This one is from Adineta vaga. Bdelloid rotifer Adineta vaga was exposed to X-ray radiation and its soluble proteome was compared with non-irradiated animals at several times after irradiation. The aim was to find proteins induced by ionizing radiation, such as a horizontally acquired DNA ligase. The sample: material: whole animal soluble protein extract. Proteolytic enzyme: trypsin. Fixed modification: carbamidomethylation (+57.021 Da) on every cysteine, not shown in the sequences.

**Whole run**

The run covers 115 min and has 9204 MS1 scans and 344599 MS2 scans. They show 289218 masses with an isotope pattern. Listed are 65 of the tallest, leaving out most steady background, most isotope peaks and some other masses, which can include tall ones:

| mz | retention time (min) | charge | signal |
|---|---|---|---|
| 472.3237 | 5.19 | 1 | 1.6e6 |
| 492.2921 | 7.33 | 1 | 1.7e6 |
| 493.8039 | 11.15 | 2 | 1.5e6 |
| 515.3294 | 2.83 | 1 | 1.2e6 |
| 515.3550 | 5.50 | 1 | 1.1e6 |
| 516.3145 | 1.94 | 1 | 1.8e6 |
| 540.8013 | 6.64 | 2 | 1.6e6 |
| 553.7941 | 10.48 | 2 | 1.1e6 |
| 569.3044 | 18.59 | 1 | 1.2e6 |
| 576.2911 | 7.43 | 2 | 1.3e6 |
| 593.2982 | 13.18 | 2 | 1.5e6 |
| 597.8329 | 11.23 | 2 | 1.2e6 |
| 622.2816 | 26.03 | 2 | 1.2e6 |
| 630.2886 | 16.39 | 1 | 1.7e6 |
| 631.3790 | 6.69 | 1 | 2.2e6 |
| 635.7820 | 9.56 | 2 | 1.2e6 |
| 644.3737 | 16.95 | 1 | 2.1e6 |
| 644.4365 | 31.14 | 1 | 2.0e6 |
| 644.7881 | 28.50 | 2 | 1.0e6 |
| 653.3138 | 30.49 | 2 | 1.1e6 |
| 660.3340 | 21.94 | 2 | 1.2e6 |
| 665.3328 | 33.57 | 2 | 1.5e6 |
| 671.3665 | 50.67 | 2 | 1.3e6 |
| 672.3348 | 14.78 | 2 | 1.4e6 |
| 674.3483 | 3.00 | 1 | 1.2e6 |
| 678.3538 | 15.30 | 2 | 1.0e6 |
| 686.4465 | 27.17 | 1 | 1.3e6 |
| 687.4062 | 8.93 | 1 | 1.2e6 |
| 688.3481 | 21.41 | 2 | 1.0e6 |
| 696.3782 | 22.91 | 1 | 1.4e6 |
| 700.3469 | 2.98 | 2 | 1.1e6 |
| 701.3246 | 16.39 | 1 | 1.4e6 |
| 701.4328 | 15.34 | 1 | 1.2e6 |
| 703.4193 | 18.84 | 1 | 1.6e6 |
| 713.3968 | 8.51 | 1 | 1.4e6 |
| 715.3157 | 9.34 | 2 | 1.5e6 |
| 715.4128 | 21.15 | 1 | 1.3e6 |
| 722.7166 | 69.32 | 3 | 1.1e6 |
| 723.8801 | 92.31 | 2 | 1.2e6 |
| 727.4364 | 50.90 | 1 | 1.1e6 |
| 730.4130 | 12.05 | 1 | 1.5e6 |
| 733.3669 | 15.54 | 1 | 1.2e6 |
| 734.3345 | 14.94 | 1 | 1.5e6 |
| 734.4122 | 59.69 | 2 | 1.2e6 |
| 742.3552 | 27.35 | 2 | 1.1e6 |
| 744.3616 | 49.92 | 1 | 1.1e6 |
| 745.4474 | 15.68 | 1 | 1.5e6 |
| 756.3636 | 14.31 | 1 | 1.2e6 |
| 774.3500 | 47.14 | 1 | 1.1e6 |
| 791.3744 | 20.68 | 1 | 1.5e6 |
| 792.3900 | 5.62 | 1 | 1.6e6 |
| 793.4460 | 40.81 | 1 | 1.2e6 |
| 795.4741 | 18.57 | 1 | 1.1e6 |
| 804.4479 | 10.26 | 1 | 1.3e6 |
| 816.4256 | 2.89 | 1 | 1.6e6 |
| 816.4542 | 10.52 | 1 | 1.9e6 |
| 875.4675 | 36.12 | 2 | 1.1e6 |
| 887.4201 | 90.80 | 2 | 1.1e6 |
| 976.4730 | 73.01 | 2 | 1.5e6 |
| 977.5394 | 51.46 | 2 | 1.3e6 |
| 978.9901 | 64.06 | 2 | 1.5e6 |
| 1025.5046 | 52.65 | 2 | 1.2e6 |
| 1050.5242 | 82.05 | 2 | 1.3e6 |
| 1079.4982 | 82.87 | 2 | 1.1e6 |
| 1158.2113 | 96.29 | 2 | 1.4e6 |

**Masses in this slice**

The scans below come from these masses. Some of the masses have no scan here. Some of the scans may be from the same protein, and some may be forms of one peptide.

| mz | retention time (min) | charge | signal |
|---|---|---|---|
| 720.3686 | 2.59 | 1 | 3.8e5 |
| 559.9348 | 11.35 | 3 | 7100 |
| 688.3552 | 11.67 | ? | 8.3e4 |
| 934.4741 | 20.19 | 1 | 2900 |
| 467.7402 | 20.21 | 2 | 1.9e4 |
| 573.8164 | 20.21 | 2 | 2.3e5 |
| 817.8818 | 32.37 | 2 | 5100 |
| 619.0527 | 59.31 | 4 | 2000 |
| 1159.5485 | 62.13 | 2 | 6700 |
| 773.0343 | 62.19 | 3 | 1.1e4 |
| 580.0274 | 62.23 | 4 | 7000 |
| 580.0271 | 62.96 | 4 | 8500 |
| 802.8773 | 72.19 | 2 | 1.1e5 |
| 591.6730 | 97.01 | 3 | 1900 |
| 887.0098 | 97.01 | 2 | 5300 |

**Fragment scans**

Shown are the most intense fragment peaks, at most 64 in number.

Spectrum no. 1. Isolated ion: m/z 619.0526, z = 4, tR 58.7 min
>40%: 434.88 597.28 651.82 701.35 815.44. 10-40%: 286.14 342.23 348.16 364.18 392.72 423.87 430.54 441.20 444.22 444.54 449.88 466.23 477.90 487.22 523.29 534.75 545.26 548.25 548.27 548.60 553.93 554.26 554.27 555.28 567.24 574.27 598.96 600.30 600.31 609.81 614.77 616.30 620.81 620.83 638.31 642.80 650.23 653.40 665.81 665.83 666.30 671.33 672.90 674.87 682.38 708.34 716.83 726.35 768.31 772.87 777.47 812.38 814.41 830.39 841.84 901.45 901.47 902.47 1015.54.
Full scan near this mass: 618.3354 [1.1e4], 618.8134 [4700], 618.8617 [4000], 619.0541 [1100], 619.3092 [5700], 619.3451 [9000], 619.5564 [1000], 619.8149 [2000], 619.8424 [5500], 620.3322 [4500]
Explained peaks: 554.27: y4 | 701.35: y5 | 901.45: y7 | 597.28: b11++ | 665.81: b12++ | 487.22: b13+++ | 830.39: b15++ | 553.93: b15+++
Sequences that fit:
1. RLPNAEHSCAGHEISLFFTMR, probability 0.45
2. RLPNAEHSCAGHEISIFFTMR, probability 0.45

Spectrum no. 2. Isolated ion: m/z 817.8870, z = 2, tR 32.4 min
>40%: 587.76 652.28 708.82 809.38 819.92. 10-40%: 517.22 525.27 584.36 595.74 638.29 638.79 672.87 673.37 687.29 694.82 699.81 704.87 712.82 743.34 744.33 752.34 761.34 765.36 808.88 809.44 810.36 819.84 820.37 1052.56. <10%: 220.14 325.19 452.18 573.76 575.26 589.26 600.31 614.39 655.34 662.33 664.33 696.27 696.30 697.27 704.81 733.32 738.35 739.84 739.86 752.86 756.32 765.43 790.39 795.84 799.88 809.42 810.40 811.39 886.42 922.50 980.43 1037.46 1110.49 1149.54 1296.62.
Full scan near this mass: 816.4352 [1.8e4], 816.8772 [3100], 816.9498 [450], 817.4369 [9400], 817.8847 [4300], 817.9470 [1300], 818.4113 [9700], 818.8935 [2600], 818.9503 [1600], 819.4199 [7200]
Explained peaks: 655.34: y6 | 886.42: y8 | 1110.49: y10 | 712.82: y13++ | 761.34: y14++ | 325.19: b3 | 525.27: b5 | 662.33: b6 | 980.43: b9 | 1037.46: b10 | 587.76: b11++ | 652.28: b12++ | 708.82: b13++ | 752.34: b14++ | 699.81: b13-H2O++ | 743.34: b14-H2O++ | 808.88: precursor-H2O++ | 809.38: precursor-NH3++
Sequences that fit:
1. LPNAEHSCAGHEISL, probability 0.50
2. LPNAEHSCAGHEISI, probability 0.50

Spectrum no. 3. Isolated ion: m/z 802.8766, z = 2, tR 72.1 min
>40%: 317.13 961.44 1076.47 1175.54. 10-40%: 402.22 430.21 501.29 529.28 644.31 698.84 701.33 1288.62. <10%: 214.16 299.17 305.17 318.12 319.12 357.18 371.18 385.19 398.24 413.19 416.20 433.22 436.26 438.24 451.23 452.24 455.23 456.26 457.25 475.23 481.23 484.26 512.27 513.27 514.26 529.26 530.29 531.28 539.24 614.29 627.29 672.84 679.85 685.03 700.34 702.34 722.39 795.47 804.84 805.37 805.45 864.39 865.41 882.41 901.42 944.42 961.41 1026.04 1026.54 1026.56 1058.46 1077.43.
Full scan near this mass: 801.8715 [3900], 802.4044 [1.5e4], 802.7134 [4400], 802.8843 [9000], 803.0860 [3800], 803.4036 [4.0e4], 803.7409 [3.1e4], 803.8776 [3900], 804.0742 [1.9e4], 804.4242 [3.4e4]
Explained peaks: 451.23: y3 | 614.29: y4 | 701.33: y5 | 864.39: y6 | 961.44: y7 | 481.23: y7++ | 1076.47: y8 | 1175.54: y9 | 1288.62: y10 | 317.13: b3 | 430.21: b4 | 529.28: b5 | 644.31: b6 | 433.22: y3-H2O | 944.42: y7-NH3 | 1058.46: y8-H2O | 700.34: y11-NH3++ | 413.19: b4-NH3 | 627.29: b6-NH3 | 402.22: a4 | 501.29: a5 | 299.17: int GQI | 398.24: int GQIV
Sequences that fit:
1. MGQIVDPYSYFER, probability 0.99

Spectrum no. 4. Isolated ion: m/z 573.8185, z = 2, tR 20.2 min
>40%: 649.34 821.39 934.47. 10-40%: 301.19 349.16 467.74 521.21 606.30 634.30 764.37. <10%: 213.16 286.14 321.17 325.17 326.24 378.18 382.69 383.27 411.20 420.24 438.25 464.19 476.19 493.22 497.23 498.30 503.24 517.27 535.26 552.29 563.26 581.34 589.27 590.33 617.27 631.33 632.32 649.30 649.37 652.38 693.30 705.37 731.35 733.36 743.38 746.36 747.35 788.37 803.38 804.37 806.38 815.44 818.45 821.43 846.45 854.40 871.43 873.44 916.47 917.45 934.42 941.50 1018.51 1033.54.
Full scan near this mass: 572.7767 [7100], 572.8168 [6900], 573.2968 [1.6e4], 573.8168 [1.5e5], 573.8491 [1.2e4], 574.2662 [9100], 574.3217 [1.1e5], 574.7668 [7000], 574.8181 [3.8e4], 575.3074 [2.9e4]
Explained peaks: 301.19: y3 | 438.25: y4 | 552.29: y5 | 649.34: y6 | 325.17: y6++ | 764.37: y7 | 382.69: y7++ | 821.39: y8 | 411.20: y8++ | 934.47: y9 | 467.74: y9++ | 1033.54: y10 | 517.27: y10++ | 213.16: b2 | 326.24: b3 | 383.27: b4 | 498.30: b5 | 846.45: b8 | 420.24: y4-H2O | 535.26: y5-NH3 | 632.32: y6-NH3 | 746.36: y7-H2O | 803.38: y8-H2O | 804.37: y8-NH3 | 916.47: y9-H2O | 917.45: y9-NH3 | 818.45: a8 | 286.14: int IGD | 349.16: int PNH | 464.19: int DPNH | 503.24: int PNHPG
Sequences that fit:
1. LVIGDPNHPGK, probability 0.99

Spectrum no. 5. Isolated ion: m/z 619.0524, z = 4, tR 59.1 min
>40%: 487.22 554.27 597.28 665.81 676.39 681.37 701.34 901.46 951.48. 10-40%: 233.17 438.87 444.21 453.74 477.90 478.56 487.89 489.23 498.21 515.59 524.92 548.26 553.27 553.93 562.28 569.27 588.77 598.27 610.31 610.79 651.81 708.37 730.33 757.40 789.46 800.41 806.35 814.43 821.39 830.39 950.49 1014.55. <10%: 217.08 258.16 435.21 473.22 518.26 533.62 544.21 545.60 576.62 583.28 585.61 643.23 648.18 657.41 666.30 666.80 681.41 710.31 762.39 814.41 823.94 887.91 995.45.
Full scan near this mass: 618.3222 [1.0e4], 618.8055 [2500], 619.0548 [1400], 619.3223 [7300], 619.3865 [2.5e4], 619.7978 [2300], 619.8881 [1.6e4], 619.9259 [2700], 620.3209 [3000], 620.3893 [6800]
Explained peaks: 554.27: y4 | 701.34: y5 | 814.43: y6 | 901.46: y7 | 1014.55: y8 | 598.27: y15+++ | 681.37: b6 | 597.28: b11++ | 665.81: b12++ | 444.21: b12+++ | 730.33: b13++ | 487.22: b13+++ | 524.92: b14+++ | 830.39: b15++ | 553.93: b15+++ | 887.91: y15-H2O++ | 800.41: b7-H2O | 588.77: b11-NH3++ | 821.39: b15-H2O++
Sequences that fit:
1. RLPNAEHSCAGHEISLFFTMR, probability 0.45
2. RLPNAEHSCAGHEISIFFTMR, probability 0.45

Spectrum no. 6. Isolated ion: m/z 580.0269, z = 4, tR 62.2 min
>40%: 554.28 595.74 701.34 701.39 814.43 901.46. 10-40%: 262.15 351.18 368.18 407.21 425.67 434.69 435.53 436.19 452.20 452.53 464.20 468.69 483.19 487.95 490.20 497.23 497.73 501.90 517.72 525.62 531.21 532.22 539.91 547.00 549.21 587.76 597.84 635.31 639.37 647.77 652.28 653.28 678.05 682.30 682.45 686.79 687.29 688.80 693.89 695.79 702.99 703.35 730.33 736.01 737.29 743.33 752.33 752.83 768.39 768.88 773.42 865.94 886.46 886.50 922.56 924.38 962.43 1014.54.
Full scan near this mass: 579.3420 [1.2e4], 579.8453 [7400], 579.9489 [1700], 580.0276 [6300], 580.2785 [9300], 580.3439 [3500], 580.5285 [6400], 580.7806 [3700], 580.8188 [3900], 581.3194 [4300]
Explained peaks: 407.21: y3 | 554.28: y4 | 701.34: y5 | 351.18: y5++ | 814.43: y6 | 901.46: y7 | 1014.54: y8 | 702.99: y18+++ | 587.76: b11++ | 652.28: b12++ | 752.33: b14++ | 501.90: b14+++ | 962.43: b9-H2O | 743.33: b14-H2O++ | 752.83: b14++ isotope
Sequences that fit:
1. LPNAEHSCAGHEISLFFTMR, probability 0.45
2. LPNAEHSCAGHEISIFFTMR, probability 0.45

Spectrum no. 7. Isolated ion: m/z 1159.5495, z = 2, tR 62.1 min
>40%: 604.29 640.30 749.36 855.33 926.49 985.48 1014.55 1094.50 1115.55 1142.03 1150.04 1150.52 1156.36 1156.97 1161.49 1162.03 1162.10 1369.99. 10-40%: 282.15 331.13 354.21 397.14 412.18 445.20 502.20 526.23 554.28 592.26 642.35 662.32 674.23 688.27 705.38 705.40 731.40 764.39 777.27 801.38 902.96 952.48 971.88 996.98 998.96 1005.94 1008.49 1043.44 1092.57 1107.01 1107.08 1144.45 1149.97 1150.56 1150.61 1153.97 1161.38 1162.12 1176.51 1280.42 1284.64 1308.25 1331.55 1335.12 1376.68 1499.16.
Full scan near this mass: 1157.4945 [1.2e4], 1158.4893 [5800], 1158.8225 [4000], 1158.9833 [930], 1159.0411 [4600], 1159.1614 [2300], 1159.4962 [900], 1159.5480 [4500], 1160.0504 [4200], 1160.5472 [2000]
Explained peaks: 554.28: y4 | 1014.55: y8 | 662.32: b6 | 749.36: b7 | 1150.04: precursor-H2O++ | 1150.52: precursor-NH3++
Sequences that fit:
1. LPNAEHSCAGHEISLFFTMR isolated at M+1, probability 0.30
2. LPNAEHSCAGHEISIFFTMR isolated at M+1, probability 0.30

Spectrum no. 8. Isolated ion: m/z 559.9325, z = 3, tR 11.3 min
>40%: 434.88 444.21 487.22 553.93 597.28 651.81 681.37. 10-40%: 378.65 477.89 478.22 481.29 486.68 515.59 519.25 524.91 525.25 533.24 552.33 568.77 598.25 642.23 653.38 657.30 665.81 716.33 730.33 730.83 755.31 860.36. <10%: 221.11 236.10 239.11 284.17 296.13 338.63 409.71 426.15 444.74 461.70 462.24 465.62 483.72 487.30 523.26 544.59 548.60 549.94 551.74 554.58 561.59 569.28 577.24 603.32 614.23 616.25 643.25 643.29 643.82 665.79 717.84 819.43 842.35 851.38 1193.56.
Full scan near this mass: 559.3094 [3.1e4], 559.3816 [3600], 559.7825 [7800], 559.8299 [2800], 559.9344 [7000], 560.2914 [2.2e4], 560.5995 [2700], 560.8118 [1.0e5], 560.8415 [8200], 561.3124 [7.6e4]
Explained peaks: 860.36: y8 | 481.29: b4 | 552.33: b5 | 681.37: b6 | 409.71: b7++ | 533.24: b9++ | 568.77: b10++ | 1193.56: b11 | 597.28: b11++ | 665.81: b12++ | 730.33: b13++ | 755.31: y7-H2O | 842.35: y8-H2O | 657.30: b12-NH3++ | 653.38: a6 | 553.93: precursor-H2O+++ | 426.15: int CAGH | 730.83: b13++ isotope
Sequences that fit:
1. RLPNAEHSCAGHEIS, probability 0.99

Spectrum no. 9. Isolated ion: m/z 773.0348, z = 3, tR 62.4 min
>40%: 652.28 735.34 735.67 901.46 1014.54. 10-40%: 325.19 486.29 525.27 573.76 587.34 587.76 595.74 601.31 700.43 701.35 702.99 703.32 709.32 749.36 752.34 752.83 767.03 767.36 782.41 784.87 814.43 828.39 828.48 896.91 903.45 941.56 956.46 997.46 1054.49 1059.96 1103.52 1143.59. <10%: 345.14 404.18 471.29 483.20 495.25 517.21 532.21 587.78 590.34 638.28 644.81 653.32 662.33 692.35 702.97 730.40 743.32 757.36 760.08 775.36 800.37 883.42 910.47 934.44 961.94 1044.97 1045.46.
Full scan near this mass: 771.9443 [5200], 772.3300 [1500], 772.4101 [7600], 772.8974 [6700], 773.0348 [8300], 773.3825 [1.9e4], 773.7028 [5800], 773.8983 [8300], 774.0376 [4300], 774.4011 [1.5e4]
Explained peaks: 701.35: y5 | 814.43: y6 | 901.46: y7 | 1014.54: y8 | 1143.59: y9 | 784.87: y13++ | 828.39: y14++ | 896.91: y15++ | 702.99: y18+++ | 735.34: y19+++ | 325.19: b3 | 525.27: b5 | 662.33: b6 | 749.36: b7 | 587.76: b11++ | 652.28: b12++ | 752.34: b14++ | 1044.97: y18-H2O++ | 1045.46: y18-NH3++ | 743.32: b14-H2O++ | 800.37: b15-NH3++ | 997.46: b18-H2O++ | 767.03: precursor-H2O+++ | 767.36: precursor-NH3+++ | 703.32: y18+++ isotope | 735.67: y19+++ isotope
Sequences that fit:
1. LPNAEHSCAGHEISLFFTMR, probability 0.45
2. LPNAEHSCAGHEISIFFTMR, probability 0.45

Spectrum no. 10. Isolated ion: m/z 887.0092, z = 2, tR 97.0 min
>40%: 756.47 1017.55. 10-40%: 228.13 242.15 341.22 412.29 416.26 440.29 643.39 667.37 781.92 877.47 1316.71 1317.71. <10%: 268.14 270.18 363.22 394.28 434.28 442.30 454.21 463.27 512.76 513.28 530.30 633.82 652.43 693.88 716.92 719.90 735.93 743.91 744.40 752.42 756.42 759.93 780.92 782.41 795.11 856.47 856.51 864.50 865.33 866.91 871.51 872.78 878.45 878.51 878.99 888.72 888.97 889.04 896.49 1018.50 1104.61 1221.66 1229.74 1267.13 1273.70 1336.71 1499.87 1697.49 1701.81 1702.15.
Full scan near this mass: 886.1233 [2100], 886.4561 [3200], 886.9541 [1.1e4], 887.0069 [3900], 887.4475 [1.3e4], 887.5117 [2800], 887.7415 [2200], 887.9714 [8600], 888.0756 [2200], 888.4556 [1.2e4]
Explained peaks: 416.26: y3 | 530.30: y4 | 643.39: y5 | 756.47: y6 | 512.76: y8++ | 667.37: y11++ | 752.42: y13++ | 780.92: y14++ | 270.18: b3 | 341.22: b4 | 440.29: b5 | 1017.55: b10 | 513.28: y4-NH3 | 1316.71: y11-NH3 | 743.91: y13-NH3++ | 412.29: a5 | 878.51: precursor-NH3++ | 228.13: int LN | 242.15: int LQ | 1317.71: y11-NH3 isotope
Sequences that fit:
1. VIGAVPIVMDILNLQR, carrying a sodium ion in place of a proton (+21.982 Da) at an undetermined site, probability 0.90

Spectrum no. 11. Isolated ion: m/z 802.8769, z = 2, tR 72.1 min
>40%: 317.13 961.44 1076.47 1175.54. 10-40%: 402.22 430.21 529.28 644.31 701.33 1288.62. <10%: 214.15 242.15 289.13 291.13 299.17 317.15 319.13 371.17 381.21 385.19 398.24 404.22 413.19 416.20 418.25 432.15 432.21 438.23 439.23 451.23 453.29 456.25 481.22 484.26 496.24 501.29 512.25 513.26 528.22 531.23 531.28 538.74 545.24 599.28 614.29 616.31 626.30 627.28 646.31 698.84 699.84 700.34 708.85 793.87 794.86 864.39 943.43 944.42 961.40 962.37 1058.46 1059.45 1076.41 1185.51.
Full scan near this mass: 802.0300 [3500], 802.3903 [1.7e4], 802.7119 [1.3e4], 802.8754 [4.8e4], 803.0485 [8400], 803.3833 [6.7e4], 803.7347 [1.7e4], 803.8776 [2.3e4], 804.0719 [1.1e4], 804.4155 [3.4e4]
The same precursor as scan 3 and at about the same time. Recurring here: that scan's y4, y5, y6, y7, y7++, y8, y9 and y10.
Explained peaks: 451.23: y3 | 614.29: y4 | 701.33: y5 | 864.39: y6 | 961.44: y7 | 481.22: y7++ | 1076.47: y8 | 538.74: y8++ | 1175.54: y9 | 1288.62: y10 | 708.85: y11++ | 317.13: b3 | 430.21: b4 | 529.28: b5 | 644.31: b6 | 943.43: y7-H2O | 944.42: y7-NH3 | 1058.46: y8-H2O | 1059.45: y8-NH3 | 699.84: y11-H2O++ | 413.19: b4-NH3 | 512.25: b5-NH3 | 626.30: b6-H2O | 627.28: b6-NH3 | 289.13: a3 | 402.22: a4 | 501.29: a5 | 616.31: a6 | 793.87: precursor-H2O++ | 214.15: int QI-CO | 242.15: int QI | 299.17: int GQI | 398.24: int GQIV | 700.34: y11-H2O++ isotope
Sequences that fit:
1. MGQIVDPYSYFER, probability 0.99

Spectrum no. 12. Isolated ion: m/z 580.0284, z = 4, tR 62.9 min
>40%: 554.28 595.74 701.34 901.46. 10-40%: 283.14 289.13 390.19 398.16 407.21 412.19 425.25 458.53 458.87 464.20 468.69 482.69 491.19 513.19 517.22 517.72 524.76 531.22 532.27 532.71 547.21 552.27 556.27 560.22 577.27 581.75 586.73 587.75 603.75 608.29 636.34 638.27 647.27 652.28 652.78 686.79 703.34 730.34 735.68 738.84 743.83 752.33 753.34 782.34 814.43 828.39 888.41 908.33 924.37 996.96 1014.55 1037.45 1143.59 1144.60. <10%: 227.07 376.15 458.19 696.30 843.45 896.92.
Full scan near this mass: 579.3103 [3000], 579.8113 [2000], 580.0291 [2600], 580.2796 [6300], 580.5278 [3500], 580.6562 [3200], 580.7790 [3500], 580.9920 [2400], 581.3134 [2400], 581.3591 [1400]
Explained peaks: 407.21: y3 | 554.28: y4 | 701.34: y5 | 814.43: y6 | 901.46: y7 | 1014.55: y8 | 1143.59: y9 | 828.39: y14++ | 896.92: y15++ | 996.96: y17++ | 1037.45: b10 | 587.75: b11++ | 652.28: b12++ | 752.33: b14++ | 289.13: y2-NH3 | 390.19: y3-NH3 | 888.41: y15-NH3++ | 743.83: b14-NH3++ | 412.19: int PNAE | 652.78: b12++ isotope | 1144.60: y9 isotope
Sequences that fit:
1. LPNAEHSCAGHEISLFFTMR, probability 0.50
2. LPNAEHSCAGHEISIFFTMR, probability 0.50

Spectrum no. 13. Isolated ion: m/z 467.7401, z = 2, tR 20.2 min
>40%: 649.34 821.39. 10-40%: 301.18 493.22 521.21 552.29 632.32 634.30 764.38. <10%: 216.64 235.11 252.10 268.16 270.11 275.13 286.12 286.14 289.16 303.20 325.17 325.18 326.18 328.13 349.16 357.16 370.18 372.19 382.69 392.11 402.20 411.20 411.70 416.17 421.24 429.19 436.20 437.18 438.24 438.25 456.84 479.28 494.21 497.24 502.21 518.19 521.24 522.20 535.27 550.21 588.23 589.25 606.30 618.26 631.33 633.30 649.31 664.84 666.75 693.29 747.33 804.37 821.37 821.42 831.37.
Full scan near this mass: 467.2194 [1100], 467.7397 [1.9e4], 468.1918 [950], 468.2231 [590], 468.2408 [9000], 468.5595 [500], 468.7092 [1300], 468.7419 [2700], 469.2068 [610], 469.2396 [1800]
Compared with scan 4, the neutral mass is about 212.16 Da lighter. The two peak together, so the shorter may have broken off the longer in the ion source. Recurring here: scan 4's y4, y5, y6, y6++, y7, y7++, y8 and y8++. Shifted by that mass: that scan's b5 to 286.14 (b3 here), b8 to 634.30 (b6 here).
Explained peaks: 301.18: y3 | 438.25: y4 | 552.29: y5 | 649.34: y6 | 325.18: y6++ | 764.38: y7 | 382.69: y7++ | 821.39: y8 | 411.20: y8++ | 286.14: b3 | 497.24: b5 | 634.30: b6 | 535.27: y5-NH3 | 632.32: y6-NH3 | 747.33: y7-NH3 | 804.37: y8-NH3 | 402.20: y8-H2O++ | 606.30: a6 | 349.16: int PNH
Sequences that fit:
1. IGDPNHPGK, probability 0.99

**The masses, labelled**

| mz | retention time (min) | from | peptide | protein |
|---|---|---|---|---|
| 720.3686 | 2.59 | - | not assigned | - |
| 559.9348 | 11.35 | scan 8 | RLPNAEHSCAGHEIS | Autocrine proliferation repressor A-like (A0A816BJA7) |
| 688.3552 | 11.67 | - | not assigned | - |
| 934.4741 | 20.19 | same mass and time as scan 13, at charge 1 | IGDPNHPGK | Autocrine proliferation repressor A-like (A0A816BJA7) |
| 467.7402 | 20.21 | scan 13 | IGDPNHPGK | Autocrine proliferation repressor A-like (A0A816BJA7) |
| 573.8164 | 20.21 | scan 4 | LVIGDPNHPGK | Autocrine proliferation repressor A-like (A0A816BJA7) |
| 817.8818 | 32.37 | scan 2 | LPNAEHSCAGHEISL (I or L uncertain) | Autocrine proliferation repressor A-like (A0A816BJA7) |
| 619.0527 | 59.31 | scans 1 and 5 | RLPNAEHSCAGHEISLFFTMR (I or L uncertain) | Autocrine proliferation repressor A-like (A0A816BJA7) |
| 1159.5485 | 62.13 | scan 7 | LPNAEHSCAGHEISLFFTMR isolated at M+1 (only a guess) | Autocrine proliferation repressor A-like (A0A816BJA7), if the peptide is right |
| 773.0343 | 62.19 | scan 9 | LPNAEHSCAGHEISLFFTMR (I or L uncertain) | Autocrine proliferation repressor A-like (A0A816BJA7) |
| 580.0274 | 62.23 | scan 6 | LPNAEHSCAGHEISLFFTMR (I or L uncertain) | Autocrine proliferation repressor A-like (A0A816BJA7) |
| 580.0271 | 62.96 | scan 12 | LPNAEHSCAGHEISLFFTMR (I or L uncertain) | Autocrine proliferation repressor A-like (A0A816BJA7) |
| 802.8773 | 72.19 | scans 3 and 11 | MGQIVDPYSYFER | Autocrine proliferation repressor A-like (A0A816BJA7) |
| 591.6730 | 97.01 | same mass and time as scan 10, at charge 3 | VIGAVPIVMDILNLQR and a sodium ion in place of a proton (+21.982 Da), position not fixed by the fragments | Autocrine proliferation repressor A-like (A0A816BJA7) |
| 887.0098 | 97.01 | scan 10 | VIGAVPIVMDILNLQR with a sodium ion in place of a proton (+21.982 Da) (unlocalised) | Autocrine proliferation repressor A-like (A0A816BJA7) |

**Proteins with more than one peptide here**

- Scans 1, 2, 3, 4, 5, 6, 8, 9, 10, 11, 12 and 13: 8 peptides of Autocrine proliferation repressor A-like (EDS130_LOCUS13490, A0A816BJA7, Adineta ricciae). These scans cover residues 225-240, 276-288, 328-348 and 408-418 of its 499 residues. Scan 7 may belong here too.